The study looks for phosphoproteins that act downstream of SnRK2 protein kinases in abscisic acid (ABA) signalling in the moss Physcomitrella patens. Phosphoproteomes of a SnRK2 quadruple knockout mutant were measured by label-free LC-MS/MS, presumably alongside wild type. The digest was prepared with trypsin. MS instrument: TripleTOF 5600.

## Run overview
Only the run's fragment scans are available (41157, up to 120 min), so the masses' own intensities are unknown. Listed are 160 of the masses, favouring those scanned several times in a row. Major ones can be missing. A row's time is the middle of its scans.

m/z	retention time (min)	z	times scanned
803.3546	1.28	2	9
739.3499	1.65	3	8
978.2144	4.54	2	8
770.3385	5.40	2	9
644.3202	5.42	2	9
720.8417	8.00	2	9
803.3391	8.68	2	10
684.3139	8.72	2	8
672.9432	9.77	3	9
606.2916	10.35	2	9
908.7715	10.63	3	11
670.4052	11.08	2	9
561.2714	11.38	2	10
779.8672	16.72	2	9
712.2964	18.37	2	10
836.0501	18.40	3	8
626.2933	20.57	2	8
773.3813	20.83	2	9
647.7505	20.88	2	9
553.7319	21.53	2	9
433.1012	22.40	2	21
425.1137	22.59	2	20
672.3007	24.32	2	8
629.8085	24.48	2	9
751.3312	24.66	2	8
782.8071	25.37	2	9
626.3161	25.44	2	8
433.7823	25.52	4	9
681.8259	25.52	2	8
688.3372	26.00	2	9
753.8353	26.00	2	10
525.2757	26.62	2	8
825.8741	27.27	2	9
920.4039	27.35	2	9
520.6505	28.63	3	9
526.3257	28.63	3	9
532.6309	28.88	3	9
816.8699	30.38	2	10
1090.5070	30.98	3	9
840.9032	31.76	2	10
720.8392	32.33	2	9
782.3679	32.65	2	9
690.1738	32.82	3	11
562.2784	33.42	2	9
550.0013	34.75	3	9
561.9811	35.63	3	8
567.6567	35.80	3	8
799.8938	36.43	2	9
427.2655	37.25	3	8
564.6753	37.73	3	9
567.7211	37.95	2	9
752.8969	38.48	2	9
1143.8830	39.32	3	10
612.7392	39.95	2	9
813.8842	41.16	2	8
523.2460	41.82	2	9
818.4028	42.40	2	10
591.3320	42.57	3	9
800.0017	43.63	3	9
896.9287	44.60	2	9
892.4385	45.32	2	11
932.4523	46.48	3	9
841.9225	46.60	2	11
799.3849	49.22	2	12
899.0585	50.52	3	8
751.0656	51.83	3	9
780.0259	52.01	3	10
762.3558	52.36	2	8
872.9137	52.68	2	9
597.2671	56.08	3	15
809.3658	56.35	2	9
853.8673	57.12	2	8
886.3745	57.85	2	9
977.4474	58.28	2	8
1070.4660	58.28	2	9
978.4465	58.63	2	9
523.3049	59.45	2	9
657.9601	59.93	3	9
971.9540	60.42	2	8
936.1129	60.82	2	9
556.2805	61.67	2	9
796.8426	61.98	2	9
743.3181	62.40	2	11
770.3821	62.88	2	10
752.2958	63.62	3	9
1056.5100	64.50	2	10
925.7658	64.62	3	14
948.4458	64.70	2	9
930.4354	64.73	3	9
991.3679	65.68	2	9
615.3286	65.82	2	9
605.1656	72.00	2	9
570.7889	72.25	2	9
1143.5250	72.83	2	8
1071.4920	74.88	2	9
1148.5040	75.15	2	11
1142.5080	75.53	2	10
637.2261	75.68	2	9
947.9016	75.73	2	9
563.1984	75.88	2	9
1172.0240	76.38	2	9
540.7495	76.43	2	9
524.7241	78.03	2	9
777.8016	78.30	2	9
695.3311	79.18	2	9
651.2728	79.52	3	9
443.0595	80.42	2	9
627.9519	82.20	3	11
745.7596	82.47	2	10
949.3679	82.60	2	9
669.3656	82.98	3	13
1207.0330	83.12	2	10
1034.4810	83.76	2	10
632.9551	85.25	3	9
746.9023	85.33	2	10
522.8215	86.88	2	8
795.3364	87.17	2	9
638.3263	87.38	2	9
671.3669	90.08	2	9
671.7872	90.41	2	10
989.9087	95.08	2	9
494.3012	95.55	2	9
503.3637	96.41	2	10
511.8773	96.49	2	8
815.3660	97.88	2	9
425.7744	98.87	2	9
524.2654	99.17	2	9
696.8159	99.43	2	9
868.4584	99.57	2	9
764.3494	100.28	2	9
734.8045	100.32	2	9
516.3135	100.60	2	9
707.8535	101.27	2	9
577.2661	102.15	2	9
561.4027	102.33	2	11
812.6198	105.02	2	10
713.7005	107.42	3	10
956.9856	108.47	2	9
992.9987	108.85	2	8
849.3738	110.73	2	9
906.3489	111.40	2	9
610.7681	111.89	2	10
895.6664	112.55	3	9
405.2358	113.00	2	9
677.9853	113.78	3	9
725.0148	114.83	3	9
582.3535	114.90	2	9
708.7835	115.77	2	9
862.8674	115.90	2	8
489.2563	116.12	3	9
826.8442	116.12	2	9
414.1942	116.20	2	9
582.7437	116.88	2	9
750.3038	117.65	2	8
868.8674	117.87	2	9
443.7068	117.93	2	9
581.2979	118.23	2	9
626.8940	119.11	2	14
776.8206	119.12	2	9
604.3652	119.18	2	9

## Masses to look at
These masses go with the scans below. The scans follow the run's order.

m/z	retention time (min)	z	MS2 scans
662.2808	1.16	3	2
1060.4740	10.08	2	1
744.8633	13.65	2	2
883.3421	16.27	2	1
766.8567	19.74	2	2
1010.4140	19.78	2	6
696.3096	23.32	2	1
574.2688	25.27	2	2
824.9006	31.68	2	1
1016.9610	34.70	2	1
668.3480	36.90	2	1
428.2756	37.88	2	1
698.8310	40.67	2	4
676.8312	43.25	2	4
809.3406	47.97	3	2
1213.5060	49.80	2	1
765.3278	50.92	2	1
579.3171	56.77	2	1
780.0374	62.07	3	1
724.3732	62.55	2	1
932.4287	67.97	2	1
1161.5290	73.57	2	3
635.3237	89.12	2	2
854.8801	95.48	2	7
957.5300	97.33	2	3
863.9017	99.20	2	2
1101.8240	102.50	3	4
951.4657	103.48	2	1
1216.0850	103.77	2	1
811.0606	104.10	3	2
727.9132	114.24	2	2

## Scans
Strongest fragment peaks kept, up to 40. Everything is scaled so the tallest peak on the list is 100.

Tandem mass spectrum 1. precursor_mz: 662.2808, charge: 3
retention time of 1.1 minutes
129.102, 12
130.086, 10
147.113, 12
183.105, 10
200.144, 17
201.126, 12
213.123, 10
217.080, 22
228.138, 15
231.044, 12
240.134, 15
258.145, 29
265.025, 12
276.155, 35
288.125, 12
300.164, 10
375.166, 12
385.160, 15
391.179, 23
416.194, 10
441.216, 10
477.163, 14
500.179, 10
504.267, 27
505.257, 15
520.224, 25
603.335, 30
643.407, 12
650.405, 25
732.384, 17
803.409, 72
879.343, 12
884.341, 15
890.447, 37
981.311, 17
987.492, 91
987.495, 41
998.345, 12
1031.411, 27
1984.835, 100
Matched peaks: y1 147.113; y2 276.155; y3 391.179; y4 504.267; y5 603.335; y6 732.384; y7 803.409; y8 890.447; y9 987.495; y13 2+ 879.343; b2 228.138; b3 375.166; b6 998.345; y1-H2O 129.102; y1-NH3 130.086; y2-H2O 258.145; b6-NH3 981.311; prec 1984.835
Top candidate: NLM[Oxidation]C[Glutathione]TNPSAEVIDEK 85%; else none of these 15%

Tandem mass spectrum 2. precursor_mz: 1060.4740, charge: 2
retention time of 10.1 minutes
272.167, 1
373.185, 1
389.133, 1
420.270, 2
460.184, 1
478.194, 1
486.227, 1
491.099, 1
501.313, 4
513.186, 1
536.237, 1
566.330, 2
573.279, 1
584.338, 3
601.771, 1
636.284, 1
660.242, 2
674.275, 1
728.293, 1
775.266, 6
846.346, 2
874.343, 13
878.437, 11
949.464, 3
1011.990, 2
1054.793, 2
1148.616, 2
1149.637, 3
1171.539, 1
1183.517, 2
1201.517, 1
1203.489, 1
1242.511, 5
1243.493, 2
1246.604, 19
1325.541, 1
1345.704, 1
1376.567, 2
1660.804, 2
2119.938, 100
Matched peaks: y8 878.437; y9 949.464; y12 1246.604; y16 1660.804; b4 389.133; b7 660.242; b8 775.266; b9 874.343; b13 1242.511; y6-H3PO4 584.338; y12-H3PO4 1148.616; b6-H2O 513.186; a9 846.346; prec 2119.938
Top candidate: SGDEAAEDVPEAAPVT[Phospho]PVTGK 65%; else SGDEAAEDVPEAAPVTPVT[Phospho]GK 25%
Same sequence; the site is what is uncertain.

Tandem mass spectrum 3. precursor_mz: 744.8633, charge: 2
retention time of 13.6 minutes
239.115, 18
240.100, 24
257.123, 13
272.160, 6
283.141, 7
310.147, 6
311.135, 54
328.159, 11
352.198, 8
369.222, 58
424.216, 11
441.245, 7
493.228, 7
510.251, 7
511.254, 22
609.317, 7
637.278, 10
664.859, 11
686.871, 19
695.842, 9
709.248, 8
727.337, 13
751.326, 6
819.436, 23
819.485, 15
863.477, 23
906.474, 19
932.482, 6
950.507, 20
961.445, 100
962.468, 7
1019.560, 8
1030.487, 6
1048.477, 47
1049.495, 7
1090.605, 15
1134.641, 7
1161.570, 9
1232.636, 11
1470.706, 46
Matched peaks: y3 369.222; y5 637.278; y8 961.445; y9 1048.477; y10 1161.570; b2 257.123; b3 328.159; b4 441.245; y3-NH3 352.198; y8-H3PO4 863.477; y9-H3PO4 950.507; y11-H3PO4 1134.641; b2-H2O 239.115; b2-NH3 240.100; b3-H2O 310.147; b3-NH3 311.135; b4-NH3 424.216; b5-NH3 511.254; internal ALS 272.160
Top candidate: QQALSPLNTS[Phospho]PPR 85%; else QQALSPLNT[Phospho]SPPR 15%
Same sequence; the site is what is uncertain.

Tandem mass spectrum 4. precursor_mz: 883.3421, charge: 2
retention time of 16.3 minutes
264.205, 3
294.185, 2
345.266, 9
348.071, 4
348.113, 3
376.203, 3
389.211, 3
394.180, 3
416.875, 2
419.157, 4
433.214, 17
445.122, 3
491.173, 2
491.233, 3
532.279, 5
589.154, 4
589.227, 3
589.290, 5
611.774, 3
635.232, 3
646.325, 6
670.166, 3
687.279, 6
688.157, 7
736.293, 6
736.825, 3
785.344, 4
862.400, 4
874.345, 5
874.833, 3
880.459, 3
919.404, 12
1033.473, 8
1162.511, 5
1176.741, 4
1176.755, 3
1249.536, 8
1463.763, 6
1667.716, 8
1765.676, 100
Matched peaks: y4 433.214; y5 532.279; y6 646.325; y8 862.400; y9 919.404; y10 1033.473; y11 1162.511; y12 1249.536; b3-H3PO4 348.113; b4-H3PO4 419.157; b6-H3PO4 635.232; prec-H2O 2+ 874.345; prec-NH3 2+ 874.833
Top candidate: YDS[Phospho]ASENGSENVGSNR 90%

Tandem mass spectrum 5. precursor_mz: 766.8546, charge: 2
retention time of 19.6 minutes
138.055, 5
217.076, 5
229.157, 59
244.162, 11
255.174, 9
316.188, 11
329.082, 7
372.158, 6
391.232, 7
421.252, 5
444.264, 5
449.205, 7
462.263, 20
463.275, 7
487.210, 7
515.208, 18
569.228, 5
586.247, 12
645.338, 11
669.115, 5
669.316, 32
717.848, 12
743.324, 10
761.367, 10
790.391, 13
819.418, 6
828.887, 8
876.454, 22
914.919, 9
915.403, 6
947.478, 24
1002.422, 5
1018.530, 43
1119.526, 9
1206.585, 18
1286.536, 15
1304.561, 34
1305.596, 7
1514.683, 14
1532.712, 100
Matched peaks: y2 229.157; y3 316.188; y9 790.391; b7 743.324; b9 915.403; b10 1002.422; b14 1304.561; b7-H3PO4 645.338; b13-H3PO4 1119.526; b14-H3PO4 1206.585; b14-H2O 1286.536; prec 1532.712
Top candidate: GQS[Phospho]PPPVTASGSASPL 75%; else none of these 25%

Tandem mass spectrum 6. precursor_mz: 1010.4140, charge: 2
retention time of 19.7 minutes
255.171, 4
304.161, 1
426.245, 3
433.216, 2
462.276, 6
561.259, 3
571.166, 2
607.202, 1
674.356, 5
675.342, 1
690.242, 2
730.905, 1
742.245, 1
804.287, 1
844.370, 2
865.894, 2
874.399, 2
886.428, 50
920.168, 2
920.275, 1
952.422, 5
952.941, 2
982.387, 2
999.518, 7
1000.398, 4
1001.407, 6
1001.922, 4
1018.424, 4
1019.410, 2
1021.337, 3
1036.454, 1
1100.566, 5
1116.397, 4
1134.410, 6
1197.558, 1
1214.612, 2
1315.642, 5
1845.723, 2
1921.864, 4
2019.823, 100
Matched peaks: y2 304.161; y3 433.216; y4 561.259; y5 674.356; y7 886.428; y8 999.518; y9 1100.566; y10 1214.612; y11 1315.642; b8 920.275; b9 1021.337; b10 1134.410; b16 1845.723; y10-NH3 1197.558; y15-H3PO4 2+ 874.399; b6-H3PO4 607.202; b10-H2O 1116.397; prec-H2O 2+ 1001.407; prec-NH3 2+ 1001.922; prec 2019.823
Top candidate: SSSDT[Phospho]M[Oxidation]TNTLPDLQEER 50%; else SSS[Phospho]DTM[Oxidation]TNTLPDLQEER 30%; else S[Phospho]SSDTM[Oxidation]TNTLPDLQEER 10%
Same sequence; the site is what is uncertain.

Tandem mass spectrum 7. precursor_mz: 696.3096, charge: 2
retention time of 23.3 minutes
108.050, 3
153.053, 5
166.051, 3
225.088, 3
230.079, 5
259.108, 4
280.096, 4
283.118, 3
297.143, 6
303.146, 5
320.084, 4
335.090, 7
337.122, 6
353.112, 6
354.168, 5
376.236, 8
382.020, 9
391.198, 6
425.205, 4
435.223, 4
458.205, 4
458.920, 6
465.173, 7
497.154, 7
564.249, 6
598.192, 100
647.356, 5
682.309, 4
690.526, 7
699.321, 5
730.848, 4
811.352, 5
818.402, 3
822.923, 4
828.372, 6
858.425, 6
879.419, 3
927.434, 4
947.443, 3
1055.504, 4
Matched peaks: y1 166.051; y2 280.096; y3 337.122; y4 465.173; y5 564.249; b3 230.079; b7 699.321; b8 828.372; b9 927.434; b10 1055.504; b7-NH3 682.309; b8-NH3 811.352
Top candidate: DGGLENLEVQGNM[Oxidation] 99%

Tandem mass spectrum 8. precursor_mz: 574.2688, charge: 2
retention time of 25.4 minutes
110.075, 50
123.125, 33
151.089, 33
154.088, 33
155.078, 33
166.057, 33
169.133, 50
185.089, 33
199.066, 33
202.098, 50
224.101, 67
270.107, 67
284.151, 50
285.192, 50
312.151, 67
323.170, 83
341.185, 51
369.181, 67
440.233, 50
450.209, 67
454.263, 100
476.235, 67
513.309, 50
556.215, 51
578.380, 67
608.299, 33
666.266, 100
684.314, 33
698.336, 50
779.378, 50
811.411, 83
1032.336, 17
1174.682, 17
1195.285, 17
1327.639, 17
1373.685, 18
Matched peaks: y4 450.209; y6 666.266; b3 270.107; b4 369.181; b7 698.336; b8 811.411
Top candidate: DGPVITDLGNM[Oxidation] 99%

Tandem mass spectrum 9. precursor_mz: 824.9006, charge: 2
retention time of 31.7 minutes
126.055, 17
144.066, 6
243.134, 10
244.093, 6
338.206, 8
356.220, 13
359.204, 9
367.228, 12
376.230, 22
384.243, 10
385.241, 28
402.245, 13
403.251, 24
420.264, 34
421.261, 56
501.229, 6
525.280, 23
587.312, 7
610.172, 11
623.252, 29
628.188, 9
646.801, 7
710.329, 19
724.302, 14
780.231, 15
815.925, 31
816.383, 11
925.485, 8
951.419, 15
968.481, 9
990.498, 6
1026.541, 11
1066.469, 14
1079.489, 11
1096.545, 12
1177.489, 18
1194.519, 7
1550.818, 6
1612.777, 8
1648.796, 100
Matched peaks: y3 359.204; y5 623.252; y6 724.302; y9 951.419; y10 1066.469; y11 1194.519; b2 243.134; b3 356.220; b9 925.485; b10 1026.541; y5-H3PO4 525.280; y10-H3PO4 968.481; y11-H3PO4 1096.545; y11-NH3 1177.489; b3-H2O 338.206; prec-NH3 2+ 816.383; prec 1648.796
Top candidate: EILVQDGGLTPS[Phospho]PSR 98%

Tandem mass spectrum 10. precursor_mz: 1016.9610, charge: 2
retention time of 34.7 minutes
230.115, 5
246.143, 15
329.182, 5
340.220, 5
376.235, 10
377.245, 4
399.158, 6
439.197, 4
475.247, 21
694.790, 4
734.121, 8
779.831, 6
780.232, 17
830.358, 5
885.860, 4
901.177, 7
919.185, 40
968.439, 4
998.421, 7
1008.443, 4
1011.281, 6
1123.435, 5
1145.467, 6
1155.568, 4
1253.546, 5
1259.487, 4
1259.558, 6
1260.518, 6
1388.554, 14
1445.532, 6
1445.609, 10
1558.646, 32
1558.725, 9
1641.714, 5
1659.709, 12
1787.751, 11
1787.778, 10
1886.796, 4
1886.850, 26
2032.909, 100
Matched peaks: y2 246.143; y4 475.247; b9 998.421; b10 1145.467; b12 1388.554; b12 2+ 694.790; b13 1445.609; b14 1558.646; b14 2+ 779.831; b15 1659.709; b15 2+ 830.358; b16 1787.778; b17 1886.850; b4-H2O 399.158; b15-H2O 1641.714; b16-NH3 2+ 885.860; prec-NH3 2+ 1008.443; prec 2032.909; internal TQ 230.115; internal TQV 329.182
Top candidate: DATEVTHEDFNEGITQVQ 85%; else none of these 15%

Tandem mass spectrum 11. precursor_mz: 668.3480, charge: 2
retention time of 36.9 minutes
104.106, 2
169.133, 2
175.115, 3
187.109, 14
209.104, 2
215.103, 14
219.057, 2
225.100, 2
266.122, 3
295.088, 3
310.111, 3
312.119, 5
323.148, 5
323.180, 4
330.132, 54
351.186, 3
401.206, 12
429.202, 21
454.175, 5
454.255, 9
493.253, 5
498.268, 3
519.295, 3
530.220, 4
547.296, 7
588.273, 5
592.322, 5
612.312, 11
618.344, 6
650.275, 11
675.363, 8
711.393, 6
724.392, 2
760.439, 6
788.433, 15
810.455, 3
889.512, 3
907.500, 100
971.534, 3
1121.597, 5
Matched peaks: y5 498.268; y7 612.312; y9 810.455; y10 907.500; y10 2+ 454.255; y12 1121.597; b2 215.103; b3 330.132; b4 429.202; b7 724.392; b3-H2O 312.119; a2 187.109; a4 401.206; internal HA 209.104; internal GGHA 323.148
Top candidate: DVDVPVVGGHAGIT 90%

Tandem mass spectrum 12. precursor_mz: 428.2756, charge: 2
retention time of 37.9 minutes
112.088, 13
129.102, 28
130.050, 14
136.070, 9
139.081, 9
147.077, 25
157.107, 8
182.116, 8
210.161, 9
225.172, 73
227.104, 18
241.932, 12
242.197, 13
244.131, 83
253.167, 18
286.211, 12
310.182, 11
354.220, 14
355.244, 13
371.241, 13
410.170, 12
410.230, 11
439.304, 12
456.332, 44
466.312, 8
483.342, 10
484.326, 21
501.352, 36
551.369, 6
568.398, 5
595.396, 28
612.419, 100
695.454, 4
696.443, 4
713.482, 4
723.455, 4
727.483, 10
Matched peaks: y1 147.077; y2 244.131; b3 371.241; b4 484.326; b5 612.419; b6 2+ 355.244; y1-NH3 130.050; y2-NH3 227.104; b2-NH3 253.167; b3-NH3 354.220; b4-H2O 466.312; b5-NH3 595.396; a2 242.197; a4 456.332; imm(R-NH3) 112.088
Top candidate: RITIKPQ 95%

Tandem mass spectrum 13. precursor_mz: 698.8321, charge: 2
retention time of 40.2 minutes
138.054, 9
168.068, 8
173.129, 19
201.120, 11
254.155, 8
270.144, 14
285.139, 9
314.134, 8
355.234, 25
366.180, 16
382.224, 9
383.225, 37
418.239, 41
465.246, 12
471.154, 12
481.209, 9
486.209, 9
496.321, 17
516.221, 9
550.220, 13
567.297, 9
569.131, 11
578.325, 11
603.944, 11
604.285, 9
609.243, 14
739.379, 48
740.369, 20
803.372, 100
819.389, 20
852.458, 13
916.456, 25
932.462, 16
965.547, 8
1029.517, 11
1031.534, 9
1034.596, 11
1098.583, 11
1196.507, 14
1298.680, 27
Matched peaks: y5 550.220; y7 803.372; y8 916.456; b2 201.120; b4 481.209; b9 1031.534; y7-CH4SO 739.379; y8-CH4SO 852.458; y9-CH4SO 965.547; b3-H3PO4 270.144; b4-H3PO4 383.225; b5-H3PO4 496.321; a2 173.129; internal PSE 314.134
Top candidate: TVS[Phospho]LLPRPSEM[Oxidation]A 90%; else T[Phospho]VSLLPRPSEM[Oxidation]A 5%
Same sequence; the site is what is uncertain.

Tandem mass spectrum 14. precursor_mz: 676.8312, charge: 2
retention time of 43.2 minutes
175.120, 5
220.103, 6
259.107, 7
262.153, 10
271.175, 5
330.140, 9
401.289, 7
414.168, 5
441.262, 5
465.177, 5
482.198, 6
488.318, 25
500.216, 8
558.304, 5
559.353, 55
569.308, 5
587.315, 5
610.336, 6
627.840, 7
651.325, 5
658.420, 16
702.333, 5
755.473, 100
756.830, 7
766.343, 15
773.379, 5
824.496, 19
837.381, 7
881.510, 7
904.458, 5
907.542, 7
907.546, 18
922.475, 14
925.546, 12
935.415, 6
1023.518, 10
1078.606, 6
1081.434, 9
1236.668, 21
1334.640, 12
Matched peaks: y1 175.120; y3 401.289; y4 488.318; y5 559.353; y6 658.420; y7 755.473; y8 922.475; y9 1023.518; b4 330.140; y2-NH3 271.175; y8-H3PO4 824.496; y8-H2O 904.458; y9-H3PO4 925.546; b5-NH3 414.168; b6-H3PO4 500.216; prec-H3PO4 2+ 627.840
Top candidate: ASGNTS[Phospho]PVASLLR 99%

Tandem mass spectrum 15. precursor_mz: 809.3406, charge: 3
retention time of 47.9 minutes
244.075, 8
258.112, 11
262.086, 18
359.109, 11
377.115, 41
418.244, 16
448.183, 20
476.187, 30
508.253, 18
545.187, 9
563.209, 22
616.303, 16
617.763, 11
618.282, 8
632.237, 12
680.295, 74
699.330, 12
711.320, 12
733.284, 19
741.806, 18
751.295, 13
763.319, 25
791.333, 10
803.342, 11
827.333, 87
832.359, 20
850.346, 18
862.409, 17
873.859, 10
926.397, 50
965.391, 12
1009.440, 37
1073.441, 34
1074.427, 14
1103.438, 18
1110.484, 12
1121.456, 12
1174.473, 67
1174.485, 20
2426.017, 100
Matched peaks: y4 508.253; y6 680.295; y9 1073.441; y10 1174.473; b2 262.086; b3 377.115; b4 476.187; b5 563.209; b7 751.295; b8 850.346; b9 965.391; y9-CH4SO 1009.440; y10-CH4SO 1110.484; b2-H2O 244.075; b3-H2O 359.109; b6-H2O 632.237; b7-H2O 733.284; b8-H2O 832.359; b11-H2O 1121.456; prec-H2O 3+ 803.342; prec 2426.017
Top candidate: C[Carbamidomethyl]TDVSSTVDSSLTMVM[Dioxidation]GDDM[Oxidation]VK 50%; else C[Carbamidomethyl]TDVSSTVDSSLTM[Dioxidation]VMGDDM[Oxidation]VK 40%
Same sequence; the site is what is uncertain.

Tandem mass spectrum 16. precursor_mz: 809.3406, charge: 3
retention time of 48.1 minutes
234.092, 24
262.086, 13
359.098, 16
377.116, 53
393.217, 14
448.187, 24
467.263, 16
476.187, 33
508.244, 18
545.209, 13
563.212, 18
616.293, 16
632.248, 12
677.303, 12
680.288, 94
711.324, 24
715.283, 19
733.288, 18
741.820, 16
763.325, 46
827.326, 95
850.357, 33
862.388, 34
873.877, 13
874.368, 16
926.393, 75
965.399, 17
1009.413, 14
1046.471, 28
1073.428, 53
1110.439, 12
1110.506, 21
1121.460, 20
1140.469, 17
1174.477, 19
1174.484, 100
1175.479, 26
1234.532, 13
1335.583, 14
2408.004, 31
Matched peaks: y7 827.326; y8 926.393; y9 1073.428; y10 1174.477; b2 262.086; b3 377.116; b4 476.187; b5 563.212; b8 850.357; b9 965.399; b3-H2O 359.098; b5-H2O 545.209; b7-H2O 733.288; b12-H2O 1234.532; b13-H2O 1335.583; a2 234.092; a4 448.187; y10 M+1 1175.479
Top candidate: C[Carbamidomethyl]TDVSSTVDSSLTM[Oxidation]VMGDDM[Dioxidation]VK 20%; else C[Carbamidomethyl]TDVSSTVDSSLTM[Oxidation]VM[Dioxidation]GDDMVK 20%; else none of these 60%
Same sequence; the site is what is uncertain.

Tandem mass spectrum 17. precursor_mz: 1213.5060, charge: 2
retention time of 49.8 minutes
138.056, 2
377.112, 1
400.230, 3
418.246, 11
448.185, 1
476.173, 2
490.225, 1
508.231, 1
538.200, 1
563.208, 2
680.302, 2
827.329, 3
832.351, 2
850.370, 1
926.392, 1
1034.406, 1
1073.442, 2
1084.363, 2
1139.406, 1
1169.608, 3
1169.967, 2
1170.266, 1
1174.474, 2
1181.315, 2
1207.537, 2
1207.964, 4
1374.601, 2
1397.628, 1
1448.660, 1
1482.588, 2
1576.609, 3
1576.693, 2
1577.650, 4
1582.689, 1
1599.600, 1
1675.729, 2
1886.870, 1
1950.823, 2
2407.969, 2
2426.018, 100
Matched peaks: y7 827.329; y8 926.392; y9 1073.442; y10 1174.474; y12 1374.601; y15 1675.729; y18 1950.823; b3 377.112; b4 476.173; b5 563.208; b8 850.370; y13-CH4SO 1397.628; b8-H2O 832.351; b10-H2O 1034.406; b14-H2O 1482.588; a4 448.185; prec 2426.018
Top candidate: C[Carbamidomethyl]TDVSSTVDSSLTM[Oxidation]VMGDDM[Dioxidation]VK 20%; else C[Carbamidomethyl]TDVSSTVDSSLTM[Oxidation]VM[Dioxidation]GDDMVK 15%; else none of these 65%
Same sequence; the site is what is uncertain.

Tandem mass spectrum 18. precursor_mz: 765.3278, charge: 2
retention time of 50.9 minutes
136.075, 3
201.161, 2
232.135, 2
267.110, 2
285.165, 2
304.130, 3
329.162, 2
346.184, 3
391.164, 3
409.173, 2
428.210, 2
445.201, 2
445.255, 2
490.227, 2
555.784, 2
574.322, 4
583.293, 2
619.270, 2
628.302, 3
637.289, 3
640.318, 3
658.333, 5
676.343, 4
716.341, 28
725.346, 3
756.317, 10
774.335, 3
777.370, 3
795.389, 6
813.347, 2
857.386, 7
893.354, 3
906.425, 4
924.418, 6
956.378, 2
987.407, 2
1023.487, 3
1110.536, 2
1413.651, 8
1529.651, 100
Matched peaks: y3 346.184; y4 445.255; y7 756.317; y8 893.354; b4 409.173; b6 637.289; b7 774.335; y3-NH3 329.162; y7-H3PO4 658.333; y8-H3PO4 795.389; y9-H3PO4 924.418; y10-H3PO4 1023.487; y11-H3PO4 1110.536; b3-H2O 304.130; b4-H2O 391.164; b5-H2O 490.227; b6-H2O 619.270; b8-H2O 813.347; b10-H3PO4 987.407; prec-H3PO4 2+ 716.341; prec 1529.651; imm(Y) 136.075
Top candidate: GTYSVEHGSS[Phospho]VNGR 50%; else GTYSVEHGS[Phospho]SVNGR 40%
Same sequence; the site is what is uncertain.

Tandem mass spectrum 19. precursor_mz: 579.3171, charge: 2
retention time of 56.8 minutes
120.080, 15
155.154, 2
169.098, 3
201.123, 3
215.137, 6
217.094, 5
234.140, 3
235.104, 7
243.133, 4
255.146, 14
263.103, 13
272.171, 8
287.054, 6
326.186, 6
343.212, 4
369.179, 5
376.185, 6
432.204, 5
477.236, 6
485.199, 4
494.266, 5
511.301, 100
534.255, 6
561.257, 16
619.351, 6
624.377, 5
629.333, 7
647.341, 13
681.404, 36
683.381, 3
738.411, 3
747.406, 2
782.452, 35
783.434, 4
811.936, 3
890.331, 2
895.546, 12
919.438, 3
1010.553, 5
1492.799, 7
Matched peaks: y2 272.171; y3 343.212; y5 511.301; y6 624.377; y7 681.404; y8 782.452; y9 895.546; y10 1010.553; b2 263.103; b3 376.185; b4 477.236; b5 534.255; b6 647.341; y2-NH3 255.146; y3-NH3 326.186; y5-NH3 494.266; b6-H2O 629.333; a2 235.104; internal PA 169.098; imm(F) 120.080
Top candidate: FDLTGIPAAPR 75%; else FDLTGIAPAPR 20%
Different peptides fit this precursor.

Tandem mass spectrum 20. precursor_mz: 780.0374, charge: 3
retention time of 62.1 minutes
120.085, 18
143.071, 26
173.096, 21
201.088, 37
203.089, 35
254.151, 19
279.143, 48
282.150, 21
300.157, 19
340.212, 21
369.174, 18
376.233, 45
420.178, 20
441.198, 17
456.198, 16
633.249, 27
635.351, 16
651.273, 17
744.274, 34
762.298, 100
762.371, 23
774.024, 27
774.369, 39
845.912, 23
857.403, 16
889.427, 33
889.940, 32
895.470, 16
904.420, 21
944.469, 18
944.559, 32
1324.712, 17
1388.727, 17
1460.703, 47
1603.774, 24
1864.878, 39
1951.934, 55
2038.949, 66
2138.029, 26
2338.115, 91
Matched peaks: y5 635.351; y7 895.470; y14 1603.774; y15 2+ 845.912; y16 2+ 889.427; y17 1864.878; y18 1951.934; y19 2038.949; y20 2138.029; b2 201.088; b3 300.157; y8-CH4SO 944.559; b3-H2O 282.150; b4-H2O 369.174; prec-H2O 3+ 774.024; prec-NH3 3+ 774.369
Top candidate: EAVSSSSSSQGGHELLM[Oxidation]FEALR 90%

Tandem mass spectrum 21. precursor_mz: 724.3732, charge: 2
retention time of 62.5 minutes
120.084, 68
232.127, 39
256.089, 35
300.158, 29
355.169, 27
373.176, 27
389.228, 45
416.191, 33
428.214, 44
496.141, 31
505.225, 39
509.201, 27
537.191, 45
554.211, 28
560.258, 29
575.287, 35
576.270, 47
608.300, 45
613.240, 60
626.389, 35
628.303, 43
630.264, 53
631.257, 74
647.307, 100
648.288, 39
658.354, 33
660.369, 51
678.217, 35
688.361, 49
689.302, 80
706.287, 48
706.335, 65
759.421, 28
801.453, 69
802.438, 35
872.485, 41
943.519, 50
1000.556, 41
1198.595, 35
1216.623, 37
Matched peaks: y2 232.127; y5 505.225; y6 576.270; y7 647.307; b5 575.287; b6 688.361; b7 801.453; b8 872.485; b9 943.519; b10 1000.556; b12 1216.623; y7-NH3 630.264; b12-H2O 1198.595; a6 660.369; internal GEI 300.158; internal LQGE 428.214
Top candidate: FLQGEIIAAGSEVN 99%

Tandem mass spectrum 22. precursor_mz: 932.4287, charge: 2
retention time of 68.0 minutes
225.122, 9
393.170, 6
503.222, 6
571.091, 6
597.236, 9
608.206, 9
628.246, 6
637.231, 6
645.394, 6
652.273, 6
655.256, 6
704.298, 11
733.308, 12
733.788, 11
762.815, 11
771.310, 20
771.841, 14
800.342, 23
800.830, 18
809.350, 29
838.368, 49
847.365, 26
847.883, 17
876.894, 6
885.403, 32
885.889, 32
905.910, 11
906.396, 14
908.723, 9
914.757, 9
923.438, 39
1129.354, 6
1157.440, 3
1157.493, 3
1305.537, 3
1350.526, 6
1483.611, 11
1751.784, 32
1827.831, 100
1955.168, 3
Matched peaks: no assignments
Top candidate: unassigned

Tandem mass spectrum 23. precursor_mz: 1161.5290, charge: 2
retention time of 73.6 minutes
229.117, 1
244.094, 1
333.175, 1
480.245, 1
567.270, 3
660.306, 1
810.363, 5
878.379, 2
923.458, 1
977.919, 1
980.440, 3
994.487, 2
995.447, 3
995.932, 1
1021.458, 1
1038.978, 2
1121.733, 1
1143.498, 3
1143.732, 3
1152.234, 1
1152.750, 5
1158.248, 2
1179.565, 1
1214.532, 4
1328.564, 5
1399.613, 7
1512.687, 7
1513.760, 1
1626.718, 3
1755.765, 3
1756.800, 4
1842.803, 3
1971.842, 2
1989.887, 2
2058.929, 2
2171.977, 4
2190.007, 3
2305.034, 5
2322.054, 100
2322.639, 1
Matched peaks: y3 333.175; y4 480.245; y5 567.270; y7 810.363; y8 923.458; y9 994.487; y11 1179.565; b2 229.117; b8 980.440; b9 1143.498; b10 1214.532; b11 1328.564; b12 1399.613; b13 1512.687; b14 1626.718; b15 1755.765; b15 2+ 878.379; b16 1842.803; b17 1989.887; b17 2+ 995.447; b18 2+ 1038.978; b19 2190.007; b17-H2O 1971.842; b18-H2O 2058.929; b19-H2O 2171.977; prec 2322.054
Top candidate: VEEINHEEYANALNESFSIN 99%

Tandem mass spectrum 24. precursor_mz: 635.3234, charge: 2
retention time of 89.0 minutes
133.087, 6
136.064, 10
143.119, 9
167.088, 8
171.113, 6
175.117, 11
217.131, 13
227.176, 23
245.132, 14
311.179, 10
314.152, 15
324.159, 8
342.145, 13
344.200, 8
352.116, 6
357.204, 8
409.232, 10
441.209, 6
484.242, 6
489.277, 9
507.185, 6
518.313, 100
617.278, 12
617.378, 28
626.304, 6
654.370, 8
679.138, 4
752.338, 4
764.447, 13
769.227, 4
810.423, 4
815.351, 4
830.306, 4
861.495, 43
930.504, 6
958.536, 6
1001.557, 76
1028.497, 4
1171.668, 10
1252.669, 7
Matched peaks: y1 175.117; y4 518.313; y5 617.378; y6 764.447; y7 861.495; y8 1028.497; b2 171.113; b7 752.338; y9-H3PO4 1001.557; a2 143.119; internal PFV 344.200
Top candidate: AVAS[Phospho]PFVPFVR 99%

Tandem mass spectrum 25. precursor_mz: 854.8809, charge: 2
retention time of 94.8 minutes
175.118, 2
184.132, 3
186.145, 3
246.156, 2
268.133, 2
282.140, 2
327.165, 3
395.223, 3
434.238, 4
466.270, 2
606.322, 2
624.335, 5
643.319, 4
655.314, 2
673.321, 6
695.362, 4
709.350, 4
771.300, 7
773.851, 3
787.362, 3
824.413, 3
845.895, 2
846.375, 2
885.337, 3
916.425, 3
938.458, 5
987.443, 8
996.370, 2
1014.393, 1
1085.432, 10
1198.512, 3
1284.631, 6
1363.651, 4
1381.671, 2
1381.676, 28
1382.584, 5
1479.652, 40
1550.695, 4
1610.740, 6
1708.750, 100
Matched peaks: y1 175.118; y2 246.156; y7 771.300; y8 885.337; y9 1014.393; y10 1085.432; y11 1198.512; y13 1382.584; y14 1479.652; y15 1550.695; b4 327.165; b7 624.335; b8 695.362; b9 824.413; b10 938.458; y7-H3PO4 673.321; y8-H3PO4 787.362; y9-H3PO4 916.425; y9-H2O 996.370; y10-H3PO4 987.443; y13-H3PO4 1284.631; y14-H3PO4 1381.671; b7-H2O 606.322; prec-NH3 2+ 846.375; prec 1708.750
Top candidate: SAAPPSIAENPSSSS[Phospho]AR 25%; else SAAPPSIAENPSS[Phospho]SSAR 25%; else SAAPPSIAENPS[Phospho]SSSAR 25%; else SAAPPSIAENPSSS[Phospho]SAR 25%
Same sequence; the site is what is uncertain.

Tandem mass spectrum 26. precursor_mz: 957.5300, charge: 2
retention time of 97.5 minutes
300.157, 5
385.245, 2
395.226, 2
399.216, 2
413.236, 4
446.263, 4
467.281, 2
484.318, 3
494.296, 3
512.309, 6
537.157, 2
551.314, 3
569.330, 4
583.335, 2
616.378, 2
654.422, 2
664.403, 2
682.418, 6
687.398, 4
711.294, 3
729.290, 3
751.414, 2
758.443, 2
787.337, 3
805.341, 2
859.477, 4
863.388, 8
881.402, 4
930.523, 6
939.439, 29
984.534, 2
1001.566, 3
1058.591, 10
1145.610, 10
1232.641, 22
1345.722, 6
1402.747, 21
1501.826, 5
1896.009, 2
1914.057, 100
Matched peaks: y4 446.263; y6 616.378; y7 687.398; y8 758.443; y9 859.477; y10 930.523; y11 1001.566; y12 1058.591; y13 1145.610; y14 1232.641; y15 1345.722; y16 1402.747; y17 1501.826; y17 2+ 751.414; b3 300.157; b4 413.236; b5 512.309; b6 569.330; b7 682.418; b11 984.534; b4-H2O 395.226; b5-H2O 494.296; b6-H2O 551.314; b7-H2O 664.403; a4 385.245; a7 654.422; prec 1914.057
Top candidate: EGLLVGISSGAATAAAVEVAK 99%

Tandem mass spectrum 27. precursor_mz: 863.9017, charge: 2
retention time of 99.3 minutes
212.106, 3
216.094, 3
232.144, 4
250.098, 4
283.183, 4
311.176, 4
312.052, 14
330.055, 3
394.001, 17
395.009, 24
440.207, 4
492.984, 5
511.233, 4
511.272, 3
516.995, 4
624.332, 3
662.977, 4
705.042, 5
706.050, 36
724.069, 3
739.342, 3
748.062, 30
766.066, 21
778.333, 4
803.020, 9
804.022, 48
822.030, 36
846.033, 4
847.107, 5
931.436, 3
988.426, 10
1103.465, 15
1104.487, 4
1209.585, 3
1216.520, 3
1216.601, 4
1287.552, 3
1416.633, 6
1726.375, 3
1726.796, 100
Matched peaks: y2 232.144; y10 931.436; y11 988.426; y12 1103.465; y15 1416.633; b3 212.106; b4 311.176; b5 440.207; b7 624.332; prec 1726.796
Top candidate: PGGVEAIDGGEQAGGAEGR 80%; else none of these 20%

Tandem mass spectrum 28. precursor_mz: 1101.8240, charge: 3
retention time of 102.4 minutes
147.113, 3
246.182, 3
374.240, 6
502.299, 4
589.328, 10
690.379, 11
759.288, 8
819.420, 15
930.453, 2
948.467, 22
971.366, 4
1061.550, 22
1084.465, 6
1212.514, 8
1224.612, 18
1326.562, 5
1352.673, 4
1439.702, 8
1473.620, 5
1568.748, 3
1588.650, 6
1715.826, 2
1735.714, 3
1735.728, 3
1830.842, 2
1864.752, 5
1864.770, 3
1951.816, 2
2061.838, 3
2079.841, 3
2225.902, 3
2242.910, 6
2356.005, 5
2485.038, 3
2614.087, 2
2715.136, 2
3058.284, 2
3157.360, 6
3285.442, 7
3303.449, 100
Matched peaks: y1 147.113; y2 246.182; y3 374.240; y4 502.299; y5 589.328; y6 690.379; y7 819.420; y8 948.467; y9 1061.550; y10 1224.612; y11 1352.673; y12 1439.702; y13 1568.748; y14 1715.826; y15 1830.842; b6 759.288; b8 971.366; b9 1084.465; b10 1212.514; b11 1326.562; b12 1473.620; b13 1588.650; b14 1735.714; b15 1864.770; b16 1951.816; b17 2079.841; b18 2242.910; b19 2356.005; b20 2485.038; b21 2614.087; b22 2715.136; b25 3058.284; b26 3157.360; y8-H2O 930.453; b17-H2O 2061.838; b18-NH3 2225.902; prec 3303.449
Top candidate: DNDEERPDLQNFDFESQYLEETSQQVK 99%

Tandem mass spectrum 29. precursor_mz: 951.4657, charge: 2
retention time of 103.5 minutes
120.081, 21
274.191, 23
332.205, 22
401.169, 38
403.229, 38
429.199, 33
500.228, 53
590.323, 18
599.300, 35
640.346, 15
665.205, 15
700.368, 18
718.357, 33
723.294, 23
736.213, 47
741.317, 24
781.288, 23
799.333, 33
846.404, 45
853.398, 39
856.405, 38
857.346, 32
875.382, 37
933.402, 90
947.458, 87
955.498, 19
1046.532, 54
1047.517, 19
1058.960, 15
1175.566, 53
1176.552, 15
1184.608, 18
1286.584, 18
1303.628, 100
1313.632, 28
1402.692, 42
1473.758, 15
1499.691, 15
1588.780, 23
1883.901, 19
Matched peaks: y2 274.191; y3 403.229; y5 718.357; y6 846.404; y7 947.458; y8 1046.532; y9 1175.566; y10 1303.628; y11 1402.692; y12 1473.758; y13 1588.780; b4 429.199; b5 500.228; b6 599.300; b8 856.405; b12 1313.632; b13 1499.691; y10-NH3 1286.584; internal DVDA 401.169
Top candidate: VDVDAVQEVTQEWEVR 99%

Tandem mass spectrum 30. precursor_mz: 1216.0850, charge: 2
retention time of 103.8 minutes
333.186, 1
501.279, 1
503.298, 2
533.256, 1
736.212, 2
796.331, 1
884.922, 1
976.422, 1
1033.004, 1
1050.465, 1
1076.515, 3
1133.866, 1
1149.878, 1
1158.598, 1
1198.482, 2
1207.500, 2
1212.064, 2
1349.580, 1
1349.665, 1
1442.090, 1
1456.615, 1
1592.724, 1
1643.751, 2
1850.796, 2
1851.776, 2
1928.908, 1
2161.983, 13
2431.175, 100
Matched peaks: y3 333.186; y5 503.298; y10 1076.515; y14 1592.724; y17 1850.796; y18 2+ 976.422; y20 2161.983; b15 1643.751; b18 1928.908; prec 2431.175
Top candidate: GLVPLTGSNNESWC[Carbamidomethyl]QGLDGLASR 90%

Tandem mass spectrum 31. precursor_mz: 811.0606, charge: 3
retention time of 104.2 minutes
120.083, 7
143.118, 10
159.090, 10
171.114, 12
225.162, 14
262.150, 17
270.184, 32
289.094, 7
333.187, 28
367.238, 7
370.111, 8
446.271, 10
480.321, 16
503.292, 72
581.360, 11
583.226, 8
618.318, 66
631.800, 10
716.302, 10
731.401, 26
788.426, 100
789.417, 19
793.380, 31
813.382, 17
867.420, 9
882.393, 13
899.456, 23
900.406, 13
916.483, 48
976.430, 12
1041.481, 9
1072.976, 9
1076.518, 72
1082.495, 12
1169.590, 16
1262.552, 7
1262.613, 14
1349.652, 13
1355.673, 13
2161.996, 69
Same neutral mass as scan 30, at another charge and at about the same time. Recurring here: that scan's y3, y5, y10, y18 2+ and y20.
Matched peaks: y2 262.150; y3 333.187; y4 446.271; y5 503.292; y6 618.318; y7 731.401; y8 788.426; y9 916.483; y10 1076.518; y11 1262.613; y11 2+ 631.800; y12 1349.652; y18 2+ 976.430; y20 2161.996; b2 171.114; b3 270.184; b4 367.238; b5 480.321; b6 581.360; b12 1169.590; b13 1355.673; y9-NH3 899.456; y20-NH3 2+ 1072.976; a2 143.118; internal C[Carbamidomethyl]Q 289.094; imm(W) 159.090
Top candidate: GLVPLTGSNNESWC[Carbamidomethyl]QGLDGLASR 99%

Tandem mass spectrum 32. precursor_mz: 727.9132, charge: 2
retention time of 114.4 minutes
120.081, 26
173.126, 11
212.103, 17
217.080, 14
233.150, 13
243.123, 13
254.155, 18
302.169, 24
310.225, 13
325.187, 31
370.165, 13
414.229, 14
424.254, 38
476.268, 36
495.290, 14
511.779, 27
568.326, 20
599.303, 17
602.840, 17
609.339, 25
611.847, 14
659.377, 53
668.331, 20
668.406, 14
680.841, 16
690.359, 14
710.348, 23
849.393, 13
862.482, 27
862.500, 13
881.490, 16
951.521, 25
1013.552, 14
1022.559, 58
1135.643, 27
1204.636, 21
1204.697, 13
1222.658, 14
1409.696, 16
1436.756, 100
Matched peaks: y2 233.150; b2 212.103; b3 325.187; b4 424.254; b7 609.339; b11 951.521; b12 1022.559; b13 1135.643; y3-H2O 302.169; y12-H2O 1013.552; b10-H2O 862.482; internal PLVGGA 495.290
Top candidate: NPLVGGAITGAALSLT 99%

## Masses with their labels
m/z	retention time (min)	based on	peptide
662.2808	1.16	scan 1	NLM[Oxidation]C[Glutathione]TNPSAEVIDEK
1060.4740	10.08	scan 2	SGDEAAEDVPEAAPVT[Phospho]PVTGK (site uncertain)
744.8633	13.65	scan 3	QQALSPLNTS[Phospho]PPR (site uncertain)
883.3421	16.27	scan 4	YDS[Phospho]ASENGSENVGSNR
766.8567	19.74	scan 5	GQS[Phospho]PPPVTASGSASPL (uncertain)
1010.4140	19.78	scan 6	SSSDT[Phospho]M[Oxidation]TNTLPDLQEER (site uncertain)
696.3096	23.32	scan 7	DGGLENLEVQGNM[Oxidation]
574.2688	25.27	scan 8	DGPVITDLGNM[Oxidation]
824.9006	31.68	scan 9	EILVQDGGLTPS[Phospho]PSR
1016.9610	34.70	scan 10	DATEVTHEDFNEGITQVQ
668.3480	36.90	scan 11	DVDVPVVGGHAGIT
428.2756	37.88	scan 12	RITIKPQ
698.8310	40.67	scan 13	TVS[Phospho]LLPRPSEM[Oxidation]A (site uncertain)
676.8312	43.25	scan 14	ASGNTS[Phospho]PVASLLR
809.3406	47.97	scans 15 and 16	C[Carbamidomethyl]TDVSSTVDSSLTMVM[Dioxidation]GDDM[Oxidation]VK (site uncertain)
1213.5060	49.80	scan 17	C[Carbamidomethyl]TDVSSTVDSSLTM[Oxidation]VMGDDM[Dioxidation]VK (only a guess)
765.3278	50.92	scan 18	GTYSVEHGSS[Phospho]VNGR (site uncertain)
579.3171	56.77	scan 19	FDLTGIPAAPR (uncertain)
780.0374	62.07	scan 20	EAVSSSSSSQGGHELLM[Oxidation]FEALR
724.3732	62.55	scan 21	FLQGEIIAAGSEVN
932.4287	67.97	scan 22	not assigned
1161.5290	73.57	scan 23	VEEINHEEYANALNESFSIN
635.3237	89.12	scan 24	AVAS[Phospho]PFVPFVR
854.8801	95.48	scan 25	SAAPPSIAENPSSSS[Phospho]AR (site uncertain)
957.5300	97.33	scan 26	EGLLVGISSGAATAAAVEVAK
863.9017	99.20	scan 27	PGGVEAIDGGEQAGGAEGR (uncertain)
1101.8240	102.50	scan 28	DNDEERPDLQNFDFESQYLEETSQQVK
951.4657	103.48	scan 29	VDVDAVQEVTQEWEVR
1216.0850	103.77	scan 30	GLVPLTGSNNESWC[Carbamidomethyl]QGLDGLASR
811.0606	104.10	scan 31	GLVPLTGSNNESWC[Carbamidomethyl]QGLDGLASR
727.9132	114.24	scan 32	NPLVGGAITGAALSLT